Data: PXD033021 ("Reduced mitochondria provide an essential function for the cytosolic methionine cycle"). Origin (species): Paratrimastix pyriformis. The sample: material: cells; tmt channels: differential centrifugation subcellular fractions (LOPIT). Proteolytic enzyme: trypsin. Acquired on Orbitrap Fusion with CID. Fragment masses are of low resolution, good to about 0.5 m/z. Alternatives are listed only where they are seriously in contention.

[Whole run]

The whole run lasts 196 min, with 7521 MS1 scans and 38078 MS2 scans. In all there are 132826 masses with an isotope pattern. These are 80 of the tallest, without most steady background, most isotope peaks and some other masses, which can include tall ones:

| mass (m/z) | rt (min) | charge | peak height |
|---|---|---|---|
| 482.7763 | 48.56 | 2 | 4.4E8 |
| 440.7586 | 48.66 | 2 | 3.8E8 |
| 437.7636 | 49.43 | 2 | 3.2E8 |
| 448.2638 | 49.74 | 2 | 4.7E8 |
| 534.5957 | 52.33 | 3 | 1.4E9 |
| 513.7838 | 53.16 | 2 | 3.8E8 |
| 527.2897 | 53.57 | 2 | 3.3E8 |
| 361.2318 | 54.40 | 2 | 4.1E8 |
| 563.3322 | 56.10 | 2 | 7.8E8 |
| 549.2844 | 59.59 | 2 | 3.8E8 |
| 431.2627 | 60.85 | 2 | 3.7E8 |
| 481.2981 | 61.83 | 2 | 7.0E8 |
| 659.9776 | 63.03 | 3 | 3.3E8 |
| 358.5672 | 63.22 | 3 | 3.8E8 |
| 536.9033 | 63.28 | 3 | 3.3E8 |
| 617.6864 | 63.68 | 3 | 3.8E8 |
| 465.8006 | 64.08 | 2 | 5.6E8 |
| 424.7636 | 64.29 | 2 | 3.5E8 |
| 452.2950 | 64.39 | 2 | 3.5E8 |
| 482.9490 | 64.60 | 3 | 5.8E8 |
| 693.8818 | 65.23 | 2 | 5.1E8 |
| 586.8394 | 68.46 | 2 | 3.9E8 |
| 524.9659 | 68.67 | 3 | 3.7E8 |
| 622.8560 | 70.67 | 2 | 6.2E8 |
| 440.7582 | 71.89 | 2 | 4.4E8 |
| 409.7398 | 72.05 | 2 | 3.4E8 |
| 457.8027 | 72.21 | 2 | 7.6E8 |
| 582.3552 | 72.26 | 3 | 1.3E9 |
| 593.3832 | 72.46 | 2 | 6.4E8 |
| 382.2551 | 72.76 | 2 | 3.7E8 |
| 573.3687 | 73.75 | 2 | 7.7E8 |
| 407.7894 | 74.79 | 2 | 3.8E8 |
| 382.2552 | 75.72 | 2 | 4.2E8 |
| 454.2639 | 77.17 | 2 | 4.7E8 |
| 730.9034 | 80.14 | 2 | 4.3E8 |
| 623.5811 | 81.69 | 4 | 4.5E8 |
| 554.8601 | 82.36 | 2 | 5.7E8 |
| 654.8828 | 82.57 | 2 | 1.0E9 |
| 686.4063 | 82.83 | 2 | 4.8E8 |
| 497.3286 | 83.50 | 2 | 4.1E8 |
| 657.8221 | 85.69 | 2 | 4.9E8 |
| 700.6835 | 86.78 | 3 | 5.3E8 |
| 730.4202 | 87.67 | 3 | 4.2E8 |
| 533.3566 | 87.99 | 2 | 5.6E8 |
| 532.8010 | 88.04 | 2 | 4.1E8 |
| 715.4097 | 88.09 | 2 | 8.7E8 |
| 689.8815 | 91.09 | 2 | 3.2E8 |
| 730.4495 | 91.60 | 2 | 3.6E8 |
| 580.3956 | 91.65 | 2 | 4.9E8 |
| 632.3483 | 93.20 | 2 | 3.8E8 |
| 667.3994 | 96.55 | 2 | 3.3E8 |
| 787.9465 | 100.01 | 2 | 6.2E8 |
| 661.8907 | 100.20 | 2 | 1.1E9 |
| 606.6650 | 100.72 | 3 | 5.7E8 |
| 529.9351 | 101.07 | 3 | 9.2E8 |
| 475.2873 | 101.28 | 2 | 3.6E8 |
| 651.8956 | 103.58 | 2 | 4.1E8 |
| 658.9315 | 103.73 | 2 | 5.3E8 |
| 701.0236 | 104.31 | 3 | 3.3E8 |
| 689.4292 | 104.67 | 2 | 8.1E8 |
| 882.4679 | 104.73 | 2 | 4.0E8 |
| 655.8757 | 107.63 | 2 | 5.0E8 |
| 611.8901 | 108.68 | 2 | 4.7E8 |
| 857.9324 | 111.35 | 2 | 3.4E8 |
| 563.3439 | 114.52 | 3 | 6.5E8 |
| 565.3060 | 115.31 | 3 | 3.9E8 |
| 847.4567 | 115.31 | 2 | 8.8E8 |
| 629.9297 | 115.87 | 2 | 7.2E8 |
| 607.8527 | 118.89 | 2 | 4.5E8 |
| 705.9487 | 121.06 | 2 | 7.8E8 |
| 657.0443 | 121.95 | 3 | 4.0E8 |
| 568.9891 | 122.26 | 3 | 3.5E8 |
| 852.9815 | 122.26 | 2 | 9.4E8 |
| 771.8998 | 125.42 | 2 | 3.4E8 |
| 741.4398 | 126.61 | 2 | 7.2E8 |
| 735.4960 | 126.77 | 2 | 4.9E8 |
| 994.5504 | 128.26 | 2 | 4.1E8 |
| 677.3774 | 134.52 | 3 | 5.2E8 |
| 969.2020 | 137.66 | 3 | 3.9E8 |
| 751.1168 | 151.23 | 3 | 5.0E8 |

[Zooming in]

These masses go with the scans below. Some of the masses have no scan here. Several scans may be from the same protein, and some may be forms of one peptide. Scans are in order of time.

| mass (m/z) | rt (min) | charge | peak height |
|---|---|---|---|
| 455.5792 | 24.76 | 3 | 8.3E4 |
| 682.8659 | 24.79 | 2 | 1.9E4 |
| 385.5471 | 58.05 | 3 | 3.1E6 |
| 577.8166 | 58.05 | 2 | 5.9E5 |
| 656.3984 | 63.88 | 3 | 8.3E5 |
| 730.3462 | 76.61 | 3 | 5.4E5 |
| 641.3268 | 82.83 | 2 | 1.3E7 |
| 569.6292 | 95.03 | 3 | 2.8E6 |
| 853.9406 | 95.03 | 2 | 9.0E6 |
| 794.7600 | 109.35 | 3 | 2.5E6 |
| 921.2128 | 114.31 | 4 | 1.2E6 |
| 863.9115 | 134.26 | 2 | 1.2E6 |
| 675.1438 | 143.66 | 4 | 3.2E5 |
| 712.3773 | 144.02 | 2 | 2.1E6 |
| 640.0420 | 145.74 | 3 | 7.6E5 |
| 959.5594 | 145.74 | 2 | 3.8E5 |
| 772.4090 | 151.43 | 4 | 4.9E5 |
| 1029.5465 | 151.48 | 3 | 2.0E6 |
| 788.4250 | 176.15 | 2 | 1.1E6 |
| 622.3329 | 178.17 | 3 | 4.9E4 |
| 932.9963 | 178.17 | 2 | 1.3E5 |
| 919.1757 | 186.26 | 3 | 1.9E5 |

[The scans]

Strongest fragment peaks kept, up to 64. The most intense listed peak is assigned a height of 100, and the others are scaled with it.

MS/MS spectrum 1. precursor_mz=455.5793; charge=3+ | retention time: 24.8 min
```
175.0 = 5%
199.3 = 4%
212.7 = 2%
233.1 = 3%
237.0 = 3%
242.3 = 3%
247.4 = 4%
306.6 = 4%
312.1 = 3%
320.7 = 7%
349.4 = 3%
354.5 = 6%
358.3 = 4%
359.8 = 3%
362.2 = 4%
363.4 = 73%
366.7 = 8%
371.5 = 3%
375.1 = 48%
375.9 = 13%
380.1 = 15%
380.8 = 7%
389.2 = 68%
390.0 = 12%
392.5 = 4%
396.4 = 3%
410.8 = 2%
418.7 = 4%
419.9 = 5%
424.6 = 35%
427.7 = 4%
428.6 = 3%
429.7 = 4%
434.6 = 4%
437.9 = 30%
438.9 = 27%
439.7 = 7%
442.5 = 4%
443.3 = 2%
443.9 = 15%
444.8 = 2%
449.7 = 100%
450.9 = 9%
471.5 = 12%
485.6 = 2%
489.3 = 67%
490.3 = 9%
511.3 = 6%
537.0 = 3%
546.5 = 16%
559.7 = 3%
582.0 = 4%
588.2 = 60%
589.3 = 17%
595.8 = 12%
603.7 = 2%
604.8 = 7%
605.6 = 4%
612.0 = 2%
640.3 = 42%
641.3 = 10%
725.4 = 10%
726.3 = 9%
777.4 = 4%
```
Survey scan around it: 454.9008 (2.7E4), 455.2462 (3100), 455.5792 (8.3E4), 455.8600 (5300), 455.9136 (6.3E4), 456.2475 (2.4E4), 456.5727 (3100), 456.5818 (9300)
Candidate peptides:
- [TMT6plex]-GHSEHVTNVR (99%)
From: 77 kDa echinoderm microtubule-associated protein (PAPYR_3191, A0ABQ8UN01)
Identified fragments:
175.0,y1+
363.4,y6++
380.1,b5-H2O++
389.2,b5++
427.7,y7++
449.7,precursor-H2O+++
471.5,y8++
489.3,y4+
490.3,y4+ isotope
511.3,b3+
546.5,b8++
588.2,y5+
589.3,y5+ isotope
595.8,b9++
640.3,b4+
641.3,b4+ isotope
725.4,y6+
777.4,b5+

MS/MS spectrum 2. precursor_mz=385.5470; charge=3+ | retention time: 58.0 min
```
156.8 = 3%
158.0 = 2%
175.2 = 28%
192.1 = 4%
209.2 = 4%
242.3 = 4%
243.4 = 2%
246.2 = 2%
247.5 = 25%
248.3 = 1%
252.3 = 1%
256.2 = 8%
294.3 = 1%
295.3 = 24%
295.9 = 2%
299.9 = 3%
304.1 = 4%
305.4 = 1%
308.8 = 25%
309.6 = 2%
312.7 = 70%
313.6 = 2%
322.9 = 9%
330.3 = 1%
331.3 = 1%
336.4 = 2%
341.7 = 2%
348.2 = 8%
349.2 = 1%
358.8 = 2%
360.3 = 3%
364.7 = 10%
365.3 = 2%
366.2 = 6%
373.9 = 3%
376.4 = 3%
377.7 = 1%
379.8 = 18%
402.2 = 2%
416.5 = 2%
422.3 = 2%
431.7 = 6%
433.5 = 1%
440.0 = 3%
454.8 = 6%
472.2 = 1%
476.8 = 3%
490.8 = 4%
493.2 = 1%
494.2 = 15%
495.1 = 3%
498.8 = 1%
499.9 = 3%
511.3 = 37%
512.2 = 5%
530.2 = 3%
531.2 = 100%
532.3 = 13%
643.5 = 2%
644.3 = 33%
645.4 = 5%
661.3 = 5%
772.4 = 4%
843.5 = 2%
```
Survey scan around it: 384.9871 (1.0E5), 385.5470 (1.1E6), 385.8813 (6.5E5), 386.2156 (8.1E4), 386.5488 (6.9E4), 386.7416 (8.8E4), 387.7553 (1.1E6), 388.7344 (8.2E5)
Candidate peptides:
- [TMT6plex]-WDIQAHR (99%)
From: 77 kDa echinoderm microtubule-associated protein (PAPYR_3191, A0ABQ8UN01)
Identified fragments:
156.8,y2++
158.0,y1-NH3+
175.2,y1+
192.1,y3++
247.5,y6+++
256.2,y4++
312.7,y5++
322.9,b3++
366.2,y3-NH3+
379.8,precursor-H2O+++
490.8,b6++
494.2,y4-NH3+
495.1,y4-NH3+ isotope
511.3,y4+
512.2,y4+ isotope
531.2,b2+
532.3,b2+ isotope
644.3,b3+
645.4,b3+ isotope
772.4,b4+
843.5,b5+

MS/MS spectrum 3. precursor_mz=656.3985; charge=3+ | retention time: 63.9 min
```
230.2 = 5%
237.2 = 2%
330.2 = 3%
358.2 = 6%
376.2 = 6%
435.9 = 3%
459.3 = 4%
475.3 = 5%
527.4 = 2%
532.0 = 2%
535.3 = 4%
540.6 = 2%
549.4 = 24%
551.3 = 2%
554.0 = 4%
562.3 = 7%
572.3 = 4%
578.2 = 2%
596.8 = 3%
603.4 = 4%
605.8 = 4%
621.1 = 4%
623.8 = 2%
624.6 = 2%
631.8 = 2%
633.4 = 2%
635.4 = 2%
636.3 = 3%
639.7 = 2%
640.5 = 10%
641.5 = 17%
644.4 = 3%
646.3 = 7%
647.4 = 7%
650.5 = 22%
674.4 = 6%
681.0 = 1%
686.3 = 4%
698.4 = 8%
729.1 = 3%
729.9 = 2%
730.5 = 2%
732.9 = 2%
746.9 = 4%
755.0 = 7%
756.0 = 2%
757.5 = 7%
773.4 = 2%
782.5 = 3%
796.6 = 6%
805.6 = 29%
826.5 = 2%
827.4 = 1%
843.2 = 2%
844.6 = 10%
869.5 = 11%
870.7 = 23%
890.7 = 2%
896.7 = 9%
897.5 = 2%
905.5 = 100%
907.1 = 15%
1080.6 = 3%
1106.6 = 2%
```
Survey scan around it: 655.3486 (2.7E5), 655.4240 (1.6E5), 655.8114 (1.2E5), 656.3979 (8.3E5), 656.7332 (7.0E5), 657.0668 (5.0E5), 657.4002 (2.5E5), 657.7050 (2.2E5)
Candidate peptides:
- [TMT6plex]-QTINASPRPVAQVK[TMT6plex] (99%)
From: 77 kDa echinoderm microtubule-associated protein (PAPYR_3191, A0ABQ8UN01)
Identified fragments:
330.2,a1+
376.2,y1+
435.9,y6++
459.3,b2+
475.3,y2+
549.4,b8++
562.3,y8++
572.3,b3+
603.4,y3+
605.8,y9++
641.5,y10++
650.5,precursor-H2O+++
674.4,y4+
686.3,b4+
698.4,y11++
746.9,b12++
755.0,y12++
757.5,b5+
805.6,y13++
826.5,b6-H2O+
827.4,b6-H2O+ isotope
844.6,b6+
870.7,y6+
1080.6,b8-NH3+

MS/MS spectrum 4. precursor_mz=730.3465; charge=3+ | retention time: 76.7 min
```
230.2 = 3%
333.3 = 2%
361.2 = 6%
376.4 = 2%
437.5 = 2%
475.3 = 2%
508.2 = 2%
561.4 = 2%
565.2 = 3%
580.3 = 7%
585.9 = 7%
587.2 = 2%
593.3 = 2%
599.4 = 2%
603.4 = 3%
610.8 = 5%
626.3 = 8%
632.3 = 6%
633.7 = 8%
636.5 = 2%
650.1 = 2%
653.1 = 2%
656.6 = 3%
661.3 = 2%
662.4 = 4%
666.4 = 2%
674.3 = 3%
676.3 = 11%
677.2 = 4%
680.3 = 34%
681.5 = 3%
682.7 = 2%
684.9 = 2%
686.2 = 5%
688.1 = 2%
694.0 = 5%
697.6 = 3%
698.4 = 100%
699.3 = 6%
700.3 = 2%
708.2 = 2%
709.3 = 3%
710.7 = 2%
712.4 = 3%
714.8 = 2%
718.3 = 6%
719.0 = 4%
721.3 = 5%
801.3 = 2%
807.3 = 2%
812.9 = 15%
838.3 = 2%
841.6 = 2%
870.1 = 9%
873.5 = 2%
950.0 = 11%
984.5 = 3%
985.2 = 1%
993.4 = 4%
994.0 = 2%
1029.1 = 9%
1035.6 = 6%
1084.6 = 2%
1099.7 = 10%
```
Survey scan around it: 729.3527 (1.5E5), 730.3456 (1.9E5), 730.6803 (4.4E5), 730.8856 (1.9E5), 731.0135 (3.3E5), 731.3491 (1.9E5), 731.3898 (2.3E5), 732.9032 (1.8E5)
Candidate peptides:
- [TMT6plex]-K[TMT6plex]VC[Carbamidomethyl]EGSTMLC[Carbamidomethyl]GGC[Carbamidomethyl]SAN (99%)
From: WSC domain-containing protein (PAPYR_10988, A0ABQ8U7M6)
Identified fragments:
565.2,y6+
610.8,b7++
676.3,b8++
812.9,b10++
838.3,y8+
841.6,b11++
870.1,b12++
950.0,b13++
993.4,b14++
1029.1,b15++

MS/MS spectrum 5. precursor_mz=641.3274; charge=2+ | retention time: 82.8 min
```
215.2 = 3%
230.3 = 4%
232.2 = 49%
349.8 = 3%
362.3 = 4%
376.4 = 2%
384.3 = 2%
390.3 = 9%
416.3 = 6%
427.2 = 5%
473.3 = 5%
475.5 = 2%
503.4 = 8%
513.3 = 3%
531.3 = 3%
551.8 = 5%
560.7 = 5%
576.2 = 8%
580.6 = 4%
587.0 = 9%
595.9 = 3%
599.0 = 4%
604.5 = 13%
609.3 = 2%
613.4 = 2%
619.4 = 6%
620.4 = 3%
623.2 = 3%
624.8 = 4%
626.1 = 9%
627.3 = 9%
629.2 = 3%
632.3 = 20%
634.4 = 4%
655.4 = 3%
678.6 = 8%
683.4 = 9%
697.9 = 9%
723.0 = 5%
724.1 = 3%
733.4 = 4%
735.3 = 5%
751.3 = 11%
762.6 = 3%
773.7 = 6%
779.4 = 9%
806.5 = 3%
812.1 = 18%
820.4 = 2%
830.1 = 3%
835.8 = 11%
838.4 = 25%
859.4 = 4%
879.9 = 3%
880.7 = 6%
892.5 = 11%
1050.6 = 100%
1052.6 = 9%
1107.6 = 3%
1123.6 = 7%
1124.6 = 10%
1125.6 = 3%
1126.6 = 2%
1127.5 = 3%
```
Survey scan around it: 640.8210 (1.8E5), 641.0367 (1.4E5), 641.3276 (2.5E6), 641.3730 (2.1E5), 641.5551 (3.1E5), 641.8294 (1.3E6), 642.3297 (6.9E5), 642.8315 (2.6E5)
Candidate peptides:
- [TMT6plex]-C[Carbamidomethyl]LTFSPDGR (99%)
From: 77 kDa echinoderm microtubule-associated protein (PAPYR_3191, A0ABQ8UN01)
Identified fragments:
215.2,y2-NH3+
232.2,y2+
362.3,a1+
390.3,b1+
427.2,y4-NH3+
475.5,a2+
503.4,b2+
513.3,y5-H2O+
531.3,y5+
604.5,b3+
632.3,precursor-H2O++
678.6,y6+
733.4,b4-H2O+
751.3,b4+
779.4,y7+
820.4,b5-H2O+
838.4,b5+
892.5,y8+
1050.6,b7+
1107.6,b8+

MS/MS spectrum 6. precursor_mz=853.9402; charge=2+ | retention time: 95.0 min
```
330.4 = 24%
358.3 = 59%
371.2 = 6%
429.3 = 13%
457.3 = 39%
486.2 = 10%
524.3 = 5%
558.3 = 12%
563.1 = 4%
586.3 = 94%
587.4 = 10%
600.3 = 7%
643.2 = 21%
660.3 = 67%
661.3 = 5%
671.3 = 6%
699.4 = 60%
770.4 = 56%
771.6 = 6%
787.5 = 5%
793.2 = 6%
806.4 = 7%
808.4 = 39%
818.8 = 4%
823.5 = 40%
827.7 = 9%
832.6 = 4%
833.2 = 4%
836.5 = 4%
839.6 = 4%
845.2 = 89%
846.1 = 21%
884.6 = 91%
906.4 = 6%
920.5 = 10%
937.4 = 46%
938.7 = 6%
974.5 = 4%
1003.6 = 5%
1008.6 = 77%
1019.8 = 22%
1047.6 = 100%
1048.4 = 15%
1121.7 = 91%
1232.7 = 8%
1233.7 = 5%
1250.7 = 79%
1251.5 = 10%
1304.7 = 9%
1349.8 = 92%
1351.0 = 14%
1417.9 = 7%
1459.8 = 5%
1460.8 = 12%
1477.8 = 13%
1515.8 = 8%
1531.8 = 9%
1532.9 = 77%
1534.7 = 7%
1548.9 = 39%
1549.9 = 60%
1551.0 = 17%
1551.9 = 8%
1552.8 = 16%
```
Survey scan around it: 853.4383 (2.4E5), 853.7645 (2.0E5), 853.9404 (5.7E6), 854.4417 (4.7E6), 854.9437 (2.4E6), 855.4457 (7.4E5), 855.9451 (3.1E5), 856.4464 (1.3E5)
Candidate peptides:
- [TMT6plex]-QVELANYPC[Carbamidomethyl]IDR (99%)
From: 77 kDa echinoderm microtubule-associated protein (PAPYR_3191, A0ABQ8UN01)
Identified fragments:
330.4,a1+
358.3,b1+
429.3,a2+
457.3,b2+
558.3,a3+
586.3,b3+
587.4,b3+ isotope
660.3,y5+
661.3,y5+ isotope
699.4,b4+
770.4,b5+
771.6,b5+ isotope
806.4,y6-NH3+
823.5,y6+
845.2,precursor-H2O++
884.6,b6+
920.5,y7-NH3+
937.4,y7+
1008.6,y8+
1047.6,b7+
1048.4,b7+ isotope
1121.7,y9+
1232.7,y10-H2O+
1250.7,y10+
1251.5,y10+ isotope
1304.7,b9+
1349.8,y11+
1351.0,y11+ isotope
1417.9,b10+
1515.8,b11-NH3+
1532.9,b11+

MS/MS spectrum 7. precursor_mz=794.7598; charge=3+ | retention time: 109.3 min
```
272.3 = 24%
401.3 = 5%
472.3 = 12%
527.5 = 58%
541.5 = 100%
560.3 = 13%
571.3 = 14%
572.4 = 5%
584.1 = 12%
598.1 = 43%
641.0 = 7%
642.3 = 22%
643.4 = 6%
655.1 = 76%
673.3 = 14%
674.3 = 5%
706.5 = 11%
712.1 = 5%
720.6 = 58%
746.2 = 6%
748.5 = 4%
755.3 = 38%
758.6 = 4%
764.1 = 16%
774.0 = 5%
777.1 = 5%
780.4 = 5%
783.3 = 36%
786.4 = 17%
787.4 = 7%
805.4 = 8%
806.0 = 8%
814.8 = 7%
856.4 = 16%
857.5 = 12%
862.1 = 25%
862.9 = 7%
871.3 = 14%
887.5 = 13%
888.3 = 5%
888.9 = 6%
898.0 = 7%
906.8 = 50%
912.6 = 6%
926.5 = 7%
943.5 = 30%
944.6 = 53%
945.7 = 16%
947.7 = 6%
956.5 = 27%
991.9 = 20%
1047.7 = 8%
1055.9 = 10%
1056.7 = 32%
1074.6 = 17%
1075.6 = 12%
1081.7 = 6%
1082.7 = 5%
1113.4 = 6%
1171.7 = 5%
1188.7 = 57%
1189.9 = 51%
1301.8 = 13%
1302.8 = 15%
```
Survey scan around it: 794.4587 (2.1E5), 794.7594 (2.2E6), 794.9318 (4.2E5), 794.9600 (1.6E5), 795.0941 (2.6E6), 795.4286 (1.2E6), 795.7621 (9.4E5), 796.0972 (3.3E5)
Candidate peptides:
- [TMT6plex]-SNEILTGHINMSTLAVAEPR (99%)
From: 77 kDa echinoderm microtubule-associated protein (PAPYR_3191, A0ABQ8UN01)
Identified fragments:
272.3,y2+
401.3,y3+
472.3,y4+
541.5,b8++
560.3,b3+
571.3,y5+
572.4,y5+ isotope
598.1,b9++
642.3,y6+
643.4,y6+ isotope
655.1,b10++
673.3,b4+
674.3,b4+ isotope
720.6,b11++
748.5,y14++
755.3,y7+
764.1,b12++
786.4,b5+
787.4,b5+ isotope
805.4,b13-H2O++
856.4,y8+
862.1,b14-H2O++
871.3,b14++
887.5,b6+
906.8,b15++
943.5,y9+
944.6,b7+
945.7,b7+ isotope
956.5,b16++
991.9,b17++
1055.9,b18++
1074.6,y10+
1075.6,y10+ isotope
1081.7,b8+
1082.7,b8+ isotope
1188.7,y11+
1189.9,y11+ isotope
1301.8,y12+

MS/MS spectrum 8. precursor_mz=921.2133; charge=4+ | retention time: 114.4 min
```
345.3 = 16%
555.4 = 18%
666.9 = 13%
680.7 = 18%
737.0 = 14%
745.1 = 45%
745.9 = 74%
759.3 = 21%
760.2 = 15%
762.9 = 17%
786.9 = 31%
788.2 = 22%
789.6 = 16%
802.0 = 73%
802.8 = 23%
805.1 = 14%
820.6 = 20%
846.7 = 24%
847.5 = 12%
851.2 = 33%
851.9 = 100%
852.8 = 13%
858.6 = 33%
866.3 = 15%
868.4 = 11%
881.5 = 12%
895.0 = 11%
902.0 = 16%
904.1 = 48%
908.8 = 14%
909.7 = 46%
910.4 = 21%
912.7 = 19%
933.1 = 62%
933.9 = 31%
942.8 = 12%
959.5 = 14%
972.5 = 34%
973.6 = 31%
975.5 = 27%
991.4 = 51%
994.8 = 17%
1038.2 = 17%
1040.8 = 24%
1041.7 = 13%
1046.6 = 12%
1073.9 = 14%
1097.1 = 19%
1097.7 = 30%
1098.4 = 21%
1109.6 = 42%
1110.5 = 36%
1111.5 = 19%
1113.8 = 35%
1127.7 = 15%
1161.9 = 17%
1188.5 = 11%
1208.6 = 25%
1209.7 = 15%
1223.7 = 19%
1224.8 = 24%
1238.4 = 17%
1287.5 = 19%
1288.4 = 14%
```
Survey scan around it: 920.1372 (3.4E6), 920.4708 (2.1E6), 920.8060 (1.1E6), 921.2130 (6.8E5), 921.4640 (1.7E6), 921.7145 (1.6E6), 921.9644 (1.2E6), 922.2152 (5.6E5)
Candidate peptides:
- [TMT6plex]-N[Deamidated]NVC[Carbamidomethyl]YLNDHEIVYPIAGTAVVHNVVNNEQR (65%)
- [TMT6plex]-NN[Deamidated]VC[Carbamidomethyl]YLNDHEIVYPIAGTAVVHNVVNNEQR (30%)
Same sequence; the site is what is uncertain.
From: 77 kDa echinoderm microtubule-associated protein (PAPYR_3191, A0ABQ8UN01)
Identified fragments under the best match:
345.3,b1+
759.3,y6+
802.0,b11++
820.6,y22+++
851.9,b12++ or y16-H2O++
858.6,y7+
881.5,b5+
904.1,b22+++
909.7,y17++
933.1,b13++
972.5,y8+
975.5,b24+++
991.4,y18++
1038.2,b15++
1040.8,y19++
1073.9,b16++
1097.1,y20++
1109.6,y9+
1110.5,y9+ isotope
1161.9,y21++
1188.5,b19++
1208.6,y10+
1209.7,y10+ isotope
1223.7,b8+
1287.5,b21++ or y23++

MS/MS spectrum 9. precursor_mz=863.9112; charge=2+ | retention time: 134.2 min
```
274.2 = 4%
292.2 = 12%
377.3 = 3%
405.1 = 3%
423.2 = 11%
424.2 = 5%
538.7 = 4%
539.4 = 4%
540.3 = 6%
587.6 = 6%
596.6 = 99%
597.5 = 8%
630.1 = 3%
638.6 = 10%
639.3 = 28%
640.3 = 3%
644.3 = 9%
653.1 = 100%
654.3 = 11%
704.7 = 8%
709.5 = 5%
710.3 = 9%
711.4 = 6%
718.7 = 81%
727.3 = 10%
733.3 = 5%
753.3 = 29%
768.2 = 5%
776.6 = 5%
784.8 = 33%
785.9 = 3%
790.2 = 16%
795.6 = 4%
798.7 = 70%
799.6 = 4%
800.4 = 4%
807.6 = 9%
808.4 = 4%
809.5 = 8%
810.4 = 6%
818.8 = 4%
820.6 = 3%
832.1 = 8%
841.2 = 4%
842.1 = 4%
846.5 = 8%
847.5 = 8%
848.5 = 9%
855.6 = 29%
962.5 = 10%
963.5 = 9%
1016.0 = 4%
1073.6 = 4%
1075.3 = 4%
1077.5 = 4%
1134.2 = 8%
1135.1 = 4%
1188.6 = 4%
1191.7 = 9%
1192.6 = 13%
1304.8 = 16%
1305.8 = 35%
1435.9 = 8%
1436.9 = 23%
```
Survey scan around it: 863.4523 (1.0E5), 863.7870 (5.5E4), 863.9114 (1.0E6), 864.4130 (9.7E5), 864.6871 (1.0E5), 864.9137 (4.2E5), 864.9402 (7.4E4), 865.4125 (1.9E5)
Candidate peptides:
- [TMT6plex]-FYLGHDNDIMC[Carbamidomethyl]L (99%)
From: 77 kDa echinoderm microtubule-associated protein (PAPYR_3191, A0ABQ8UN01)
Identified fragments:
274.2,y2-H2O+
292.2,y2+
377.3,b1+
405.1,y3-H2O+
423.2,y3+
540.3,b2+
596.6,b8++
653.1,b9++ or b3+
710.3,b4+
718.7,b10++
798.7,b11++
847.5,b5+
962.5,b6+
1191.7,b8+
1304.8,b9+
1435.9,b10+

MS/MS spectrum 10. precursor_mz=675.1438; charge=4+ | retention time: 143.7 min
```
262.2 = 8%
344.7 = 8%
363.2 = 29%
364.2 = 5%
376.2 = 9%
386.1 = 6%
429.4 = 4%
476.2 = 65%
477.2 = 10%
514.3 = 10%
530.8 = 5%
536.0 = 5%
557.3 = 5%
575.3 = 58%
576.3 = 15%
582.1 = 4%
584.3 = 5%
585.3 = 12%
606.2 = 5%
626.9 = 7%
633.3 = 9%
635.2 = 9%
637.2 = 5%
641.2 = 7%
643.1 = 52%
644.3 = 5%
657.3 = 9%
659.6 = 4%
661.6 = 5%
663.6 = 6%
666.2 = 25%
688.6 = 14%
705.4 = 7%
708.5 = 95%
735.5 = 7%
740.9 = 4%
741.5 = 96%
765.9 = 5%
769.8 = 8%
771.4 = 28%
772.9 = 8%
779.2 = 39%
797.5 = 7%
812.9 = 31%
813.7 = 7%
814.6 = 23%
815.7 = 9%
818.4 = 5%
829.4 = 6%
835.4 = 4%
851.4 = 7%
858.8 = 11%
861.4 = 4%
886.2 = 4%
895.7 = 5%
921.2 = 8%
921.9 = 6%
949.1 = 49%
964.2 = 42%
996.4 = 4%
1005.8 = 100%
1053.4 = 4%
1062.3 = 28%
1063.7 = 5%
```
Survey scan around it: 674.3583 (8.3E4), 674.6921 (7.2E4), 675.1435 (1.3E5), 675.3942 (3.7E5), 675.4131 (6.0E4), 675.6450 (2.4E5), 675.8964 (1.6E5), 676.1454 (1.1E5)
Candidate peptides:
- [TMT6plex]-NVAAGEPISVLHPLPDGLLVLTSR (99%)
From: 77 kDa echinoderm microtubule-associated protein (PAPYR_3191, A0ABQ8UN01)
Identified fragments:
262.2,y2+
344.7,y6++
363.2,y3+
364.2,y3+ isotope
476.2,y4+
477.2,y4+ isotope
514.3,b3+
575.3,y5+
576.3,y5+ isotope
585.3,b4+
643.1,y18+++
765.9,y14++
771.4,b6+
814.6,b14++
949.1,b17++
964.2,y18++
1005.8,b18++
1062.3,b19++

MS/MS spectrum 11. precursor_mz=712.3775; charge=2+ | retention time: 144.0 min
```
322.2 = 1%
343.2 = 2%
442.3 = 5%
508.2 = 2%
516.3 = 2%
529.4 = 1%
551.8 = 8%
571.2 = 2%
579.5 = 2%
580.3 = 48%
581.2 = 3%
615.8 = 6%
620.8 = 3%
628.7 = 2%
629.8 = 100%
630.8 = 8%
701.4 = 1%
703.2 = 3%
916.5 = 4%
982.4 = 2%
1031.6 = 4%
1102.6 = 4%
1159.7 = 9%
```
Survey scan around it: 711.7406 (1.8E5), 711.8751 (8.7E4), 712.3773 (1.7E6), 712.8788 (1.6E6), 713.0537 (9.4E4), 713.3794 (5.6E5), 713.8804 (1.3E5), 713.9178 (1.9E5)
Candidate peptides:
- [TMT6plex]-LVSC[Carbamidomethyl]GGLDAGVF (90%)
From: 77 kDa echinoderm microtubule-associated protein (PAPYR_3191, A0ABQ8UN01)
Identified fragments:
322.2,y3+
442.3,b2+
508.2,y5+
529.4,b3+
703.2,precursor-H2O++
916.5,b7+
1031.6,b8+
1102.6,b9+
1159.7,b10+

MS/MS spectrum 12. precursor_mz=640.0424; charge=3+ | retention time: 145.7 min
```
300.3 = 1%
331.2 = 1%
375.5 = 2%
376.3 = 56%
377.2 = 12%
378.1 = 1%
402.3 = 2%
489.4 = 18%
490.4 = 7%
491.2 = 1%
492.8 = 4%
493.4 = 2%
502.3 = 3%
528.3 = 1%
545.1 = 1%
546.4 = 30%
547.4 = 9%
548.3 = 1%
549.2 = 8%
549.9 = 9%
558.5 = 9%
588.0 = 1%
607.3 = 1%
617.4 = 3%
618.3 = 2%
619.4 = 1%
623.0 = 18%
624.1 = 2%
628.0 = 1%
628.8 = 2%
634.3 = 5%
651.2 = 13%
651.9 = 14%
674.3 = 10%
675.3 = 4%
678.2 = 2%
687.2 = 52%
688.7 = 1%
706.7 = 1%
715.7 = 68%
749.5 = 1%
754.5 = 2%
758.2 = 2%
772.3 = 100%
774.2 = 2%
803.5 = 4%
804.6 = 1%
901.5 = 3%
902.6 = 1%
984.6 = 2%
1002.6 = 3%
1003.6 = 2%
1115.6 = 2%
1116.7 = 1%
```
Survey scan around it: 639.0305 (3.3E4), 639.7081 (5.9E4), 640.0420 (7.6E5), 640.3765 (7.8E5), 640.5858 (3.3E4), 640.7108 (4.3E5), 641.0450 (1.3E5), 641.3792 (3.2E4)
Candidate peptides:
- [TMT6plex]-TIYFFTIEGAGIK[TMT6plex] (99%)
From: 77 kDa echinoderm microtubule-associated protein (PAPYR_3191, A0ABQ8UN01)
Identified fragments:
376.3,y1+
377.2,y1+ isotope
489.4,y2+
490.4,y2+ isotope
492.8,b6-H2O++
546.4,y3+
547.4,y3+ isotope
549.2,b7-H2O++
558.5,b7++
617.4,y4+
618.3,y4+ isotope
623.0,b8++
634.3,precursor-H2O+++
651.2,b9++
674.3,y5+
675.3,y5+ isotope
687.2,b10++
715.7,b11++
772.3,b12++
803.5,y6+
804.6,y6+ isotope
901.5,b5+
902.6,b5+ isotope
1002.6,b6+
1003.6,b6+ isotope

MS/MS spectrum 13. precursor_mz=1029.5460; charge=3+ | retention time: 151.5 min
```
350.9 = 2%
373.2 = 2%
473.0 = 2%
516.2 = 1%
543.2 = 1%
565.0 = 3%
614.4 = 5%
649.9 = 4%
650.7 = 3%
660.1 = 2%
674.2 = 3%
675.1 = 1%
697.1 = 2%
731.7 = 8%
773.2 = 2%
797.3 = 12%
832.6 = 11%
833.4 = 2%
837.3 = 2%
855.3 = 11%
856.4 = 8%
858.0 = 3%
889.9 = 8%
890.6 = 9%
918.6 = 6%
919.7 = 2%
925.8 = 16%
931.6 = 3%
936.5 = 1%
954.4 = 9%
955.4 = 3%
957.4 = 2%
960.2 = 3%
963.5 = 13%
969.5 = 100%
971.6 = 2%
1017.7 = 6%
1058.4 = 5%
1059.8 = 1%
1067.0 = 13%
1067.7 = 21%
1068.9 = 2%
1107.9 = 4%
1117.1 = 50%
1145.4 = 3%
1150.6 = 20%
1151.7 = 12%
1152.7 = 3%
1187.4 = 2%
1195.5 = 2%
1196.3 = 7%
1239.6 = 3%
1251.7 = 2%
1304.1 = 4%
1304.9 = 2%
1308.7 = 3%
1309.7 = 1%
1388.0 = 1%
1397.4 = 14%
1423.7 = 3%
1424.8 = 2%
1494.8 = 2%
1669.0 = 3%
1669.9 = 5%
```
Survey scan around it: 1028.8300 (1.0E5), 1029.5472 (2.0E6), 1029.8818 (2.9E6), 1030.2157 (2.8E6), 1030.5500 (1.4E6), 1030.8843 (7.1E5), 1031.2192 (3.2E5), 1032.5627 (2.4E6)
Candidate peptides:
- [TMT6plex]-LK[TMT6plex]PFPSVAYMADGTPVVGTSEGELY (99%)
From: 77 kDa echinoderm microtubule-associated protein (PAPYR_3191, A0ABQ8UN01)
Identified fragments:
350.9,b2++
473.0,b4++
565.0,b6++
614.4,b7++
649.9,b8++
731.7,b9++
797.3,b10++ or b3+
832.6,b11++
855.3,y8+
889.9,b12++
918.6,b13++
954.4,y9+
955.4,y9+ isotope
960.2,b14-H2O++
969.5,b14++
1017.7,b15++
1067.0,b16++
1117.1,b17++
1145.4,b18++
1150.6,y11+
1151.7,y11+ isotope
1239.6,b20++
1251.7,y12+
1304.1,b21++
1308.7,y13+
1309.7,y13+ isotope
1423.7,y14+
1424.8,y14+ isotope

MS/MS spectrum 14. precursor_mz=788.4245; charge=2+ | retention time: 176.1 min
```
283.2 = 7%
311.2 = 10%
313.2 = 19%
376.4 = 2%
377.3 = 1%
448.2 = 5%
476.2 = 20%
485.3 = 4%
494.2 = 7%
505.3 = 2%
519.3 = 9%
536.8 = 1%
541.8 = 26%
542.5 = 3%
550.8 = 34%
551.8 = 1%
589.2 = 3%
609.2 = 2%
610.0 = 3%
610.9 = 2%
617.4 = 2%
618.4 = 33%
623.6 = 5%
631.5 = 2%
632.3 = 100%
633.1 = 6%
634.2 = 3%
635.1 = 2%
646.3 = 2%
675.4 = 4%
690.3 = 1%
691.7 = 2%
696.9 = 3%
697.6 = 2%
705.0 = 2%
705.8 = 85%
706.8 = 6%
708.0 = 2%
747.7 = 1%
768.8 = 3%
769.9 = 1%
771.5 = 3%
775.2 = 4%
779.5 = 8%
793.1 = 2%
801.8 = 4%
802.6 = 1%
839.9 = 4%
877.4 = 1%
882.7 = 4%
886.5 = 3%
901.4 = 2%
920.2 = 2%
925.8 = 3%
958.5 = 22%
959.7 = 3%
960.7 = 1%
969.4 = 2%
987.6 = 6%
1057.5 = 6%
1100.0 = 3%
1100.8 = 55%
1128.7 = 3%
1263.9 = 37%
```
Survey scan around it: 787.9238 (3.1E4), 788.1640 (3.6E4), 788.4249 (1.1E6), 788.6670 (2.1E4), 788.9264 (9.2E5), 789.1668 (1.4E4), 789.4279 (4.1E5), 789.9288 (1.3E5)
Candidate peptides:
- [TMT6plex]-FAAVGPNTIYFF (99%)
From: 77 kDa echinoderm microtubule-associated protein (PAPYR_3191, A0ABQ8UN01)
Identified fragments:
313.2,y2+
448.2,b2+
476.2,y3+
519.3,b3+
589.2,y4+
618.4,b4+
675.4,b5+
779.5,precursor-H2O++
886.5,b7+
901.4,y7+
958.5,y8+
987.6,b8+
1057.5,y9+
1100.8,b9+
1128.7,y10+
1263.9,b10+

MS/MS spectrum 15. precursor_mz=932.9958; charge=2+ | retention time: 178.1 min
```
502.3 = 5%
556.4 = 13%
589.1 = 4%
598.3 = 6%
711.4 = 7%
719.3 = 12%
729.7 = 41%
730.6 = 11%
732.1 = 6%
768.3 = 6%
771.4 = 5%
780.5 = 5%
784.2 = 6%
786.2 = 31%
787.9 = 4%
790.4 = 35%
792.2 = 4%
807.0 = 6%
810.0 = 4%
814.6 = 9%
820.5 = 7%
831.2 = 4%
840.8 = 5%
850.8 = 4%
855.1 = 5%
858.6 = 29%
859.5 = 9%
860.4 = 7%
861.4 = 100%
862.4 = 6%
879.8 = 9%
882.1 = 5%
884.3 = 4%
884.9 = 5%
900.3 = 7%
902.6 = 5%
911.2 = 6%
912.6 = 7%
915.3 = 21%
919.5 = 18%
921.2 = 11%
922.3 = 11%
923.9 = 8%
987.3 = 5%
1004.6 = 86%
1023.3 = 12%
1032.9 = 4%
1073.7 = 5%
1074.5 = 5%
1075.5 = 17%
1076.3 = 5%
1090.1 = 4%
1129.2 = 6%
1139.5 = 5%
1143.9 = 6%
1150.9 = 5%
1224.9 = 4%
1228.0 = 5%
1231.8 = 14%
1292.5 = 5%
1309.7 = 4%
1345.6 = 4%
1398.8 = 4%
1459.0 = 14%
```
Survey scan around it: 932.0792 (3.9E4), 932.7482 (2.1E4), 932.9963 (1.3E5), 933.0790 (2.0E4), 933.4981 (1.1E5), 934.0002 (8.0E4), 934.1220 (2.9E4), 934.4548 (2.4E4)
Candidate peptides:
- [TMT6plex]-INVYAAPSWNLLGSM (99%)
From: 77 kDa echinoderm microtubule-associated protein (PAPYR_3191, A0ABQ8UN01)
Identified fragments:
502.3,y5-H2O+
556.4,b3+
719.3,b4+
790.4,b5+
820.5,y7+
861.4,b6+
862.4,b6+ isotope
1004.6,y9+
1075.5,y10+
1076.3,y10+ isotope
1231.8,b9+
1292.5,y12-NH3+
1309.7,y12+
1345.6,b10+
1459.0,b11+

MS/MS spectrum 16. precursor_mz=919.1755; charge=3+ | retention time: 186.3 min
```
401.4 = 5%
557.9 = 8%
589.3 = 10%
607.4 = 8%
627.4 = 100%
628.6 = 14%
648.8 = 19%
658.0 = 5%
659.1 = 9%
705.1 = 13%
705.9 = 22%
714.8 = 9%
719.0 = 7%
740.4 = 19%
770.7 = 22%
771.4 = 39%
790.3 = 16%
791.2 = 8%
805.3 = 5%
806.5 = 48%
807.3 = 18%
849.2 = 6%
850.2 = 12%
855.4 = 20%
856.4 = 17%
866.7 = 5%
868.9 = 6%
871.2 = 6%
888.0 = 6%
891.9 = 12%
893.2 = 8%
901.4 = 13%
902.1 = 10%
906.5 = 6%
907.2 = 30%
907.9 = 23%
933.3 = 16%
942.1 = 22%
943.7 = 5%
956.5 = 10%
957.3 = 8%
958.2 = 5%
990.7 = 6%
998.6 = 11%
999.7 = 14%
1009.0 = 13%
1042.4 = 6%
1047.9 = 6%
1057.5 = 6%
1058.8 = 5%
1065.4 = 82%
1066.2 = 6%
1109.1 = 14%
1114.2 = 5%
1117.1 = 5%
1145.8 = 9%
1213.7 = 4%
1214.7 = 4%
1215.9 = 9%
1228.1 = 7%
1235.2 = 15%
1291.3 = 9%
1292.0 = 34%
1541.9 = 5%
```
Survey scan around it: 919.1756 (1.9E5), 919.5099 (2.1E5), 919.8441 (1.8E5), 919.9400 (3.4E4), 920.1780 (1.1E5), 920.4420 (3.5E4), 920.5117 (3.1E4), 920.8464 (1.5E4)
Candidate peptides: unknown

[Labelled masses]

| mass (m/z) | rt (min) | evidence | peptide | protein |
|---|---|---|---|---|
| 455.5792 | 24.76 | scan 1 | [TMT6plex]-GHSEHVTNVR | 77 kDa echinoderm microtubule-associated protein (A0ABQ8UN01) |
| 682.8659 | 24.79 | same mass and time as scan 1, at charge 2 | [TMT6plex]-GHSEHVTNVR | 77 kDa echinoderm microtubule-associated protein (A0ABQ8UN01) |
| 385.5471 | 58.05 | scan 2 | [TMT6plex]-WDIQAHR | 77 kDa echinoderm microtubule-associated protein (A0ABQ8UN01) |
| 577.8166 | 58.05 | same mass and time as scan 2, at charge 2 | [TMT6plex]-WDIQAHR | 77 kDa echinoderm microtubule-associated protein (A0ABQ8UN01) |
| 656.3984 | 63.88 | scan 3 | [TMT6plex]-QTINASPRPVAQVK[TMT6plex] | 77 kDa echinoderm microtubule-associated protein (A0ABQ8UN01) |
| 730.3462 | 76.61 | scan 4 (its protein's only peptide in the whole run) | [TMT6plex]-K[TMT6plex]VC[Carbamidomethyl]EGSTMLC[Carbamidomethyl]GGC[Carbamidomethyl]SAN | WSC domain-containing protein (A0ABQ8U7M6) (rests on one peptide) |
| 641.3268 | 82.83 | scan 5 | [TMT6plex]-C[Carbamidomethyl]LTFSPDGR | 77 kDa echinoderm microtubule-associated protein (A0ABQ8UN01) |
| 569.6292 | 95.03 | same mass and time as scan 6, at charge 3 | [TMT6plex]-QVELANYPC[Carbamidomethyl]IDR | 77 kDa echinoderm microtubule-associated protein (A0ABQ8UN01) |
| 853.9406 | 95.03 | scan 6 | [TMT6plex]-QVELANYPC[Carbamidomethyl]IDR | 77 kDa echinoderm microtubule-associated protein (A0ABQ8UN01) |
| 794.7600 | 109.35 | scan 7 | [TMT6plex]-SNEILTGHINMSTLAVAEPR | 77 kDa echinoderm microtubule-associated protein (A0ABQ8UN01) |
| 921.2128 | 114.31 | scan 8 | [TMT6plex]-N[Deamidated]NVC[Carbamidomethyl]YLNDHEIVYPIAGTAVVHNVVNNEQR (site uncertain) | 77 kDa echinoderm microtubule-associated protein (A0ABQ8UN01) |
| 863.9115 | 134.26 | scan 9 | [TMT6plex]-FYLGHDNDIMC[Carbamidomethyl]L | 77 kDa echinoderm microtubule-associated protein (A0ABQ8UN01) |
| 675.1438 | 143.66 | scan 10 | [TMT6plex]-NVAAGEPISVLHPLPDGLLVLTSR | 77 kDa echinoderm microtubule-associated protein (A0ABQ8UN01) |
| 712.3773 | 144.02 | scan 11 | [TMT6plex]-LVSC[Carbamidomethyl]GGLDAGVF | 77 kDa echinoderm microtubule-associated protein (A0ABQ8UN01) |
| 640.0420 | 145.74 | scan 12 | [TMT6plex]-TIYFFTIEGAGIK[TMT6plex] | 77 kDa echinoderm microtubule-associated protein (A0ABQ8UN01) |
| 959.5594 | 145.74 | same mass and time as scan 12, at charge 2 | [TMT6plex]-TIYFFTIEGAGIK[TMT6plex] | 77 kDa echinoderm microtubule-associated protein (A0ABQ8UN01) |
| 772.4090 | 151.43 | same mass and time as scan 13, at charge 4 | [TMT6plex]-LK[TMT6plex]PFPSVAYMADGTPVVGTSEGELY | 77 kDa echinoderm microtubule-associated protein (A0ABQ8UN01) |
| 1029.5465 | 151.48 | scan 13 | [TMT6plex]-LK[TMT6plex]PFPSVAYMADGTPVVGTSEGELY | 77 kDa echinoderm microtubule-associated protein (A0ABQ8UN01) |
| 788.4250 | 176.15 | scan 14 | [TMT6plex]-FAAVGPNTIYFF | 77 kDa echinoderm microtubule-associated protein (A0ABQ8UN01) |
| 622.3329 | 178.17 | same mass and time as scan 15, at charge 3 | [TMT6plex]-INVYAAPSWNLLGSM | 77 kDa echinoderm microtubule-associated protein (A0ABQ8UN01) |
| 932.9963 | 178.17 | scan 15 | [TMT6plex]-INVYAAPSWNLLGSM | 77 kDa echinoderm microtubule-associated protein (A0ABQ8UN01) |
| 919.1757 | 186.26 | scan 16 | not assigned | - |

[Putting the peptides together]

- Scans 1, 2, 3, 5, 6, 7, 8, 9, 10, 11, 12, 13, 14 and 15: 14 peptides of 77 kDa echinoderm microtubule-associated protein (PAPYR_3191, A0ABQ8UN01). These scans cover residues 87-128, 182-190, 237-256, 268-292, 304-327, 370-389, 424-430, 474-487, 504-518, 612-623, 632-641 and 649-660 of its 665 residues.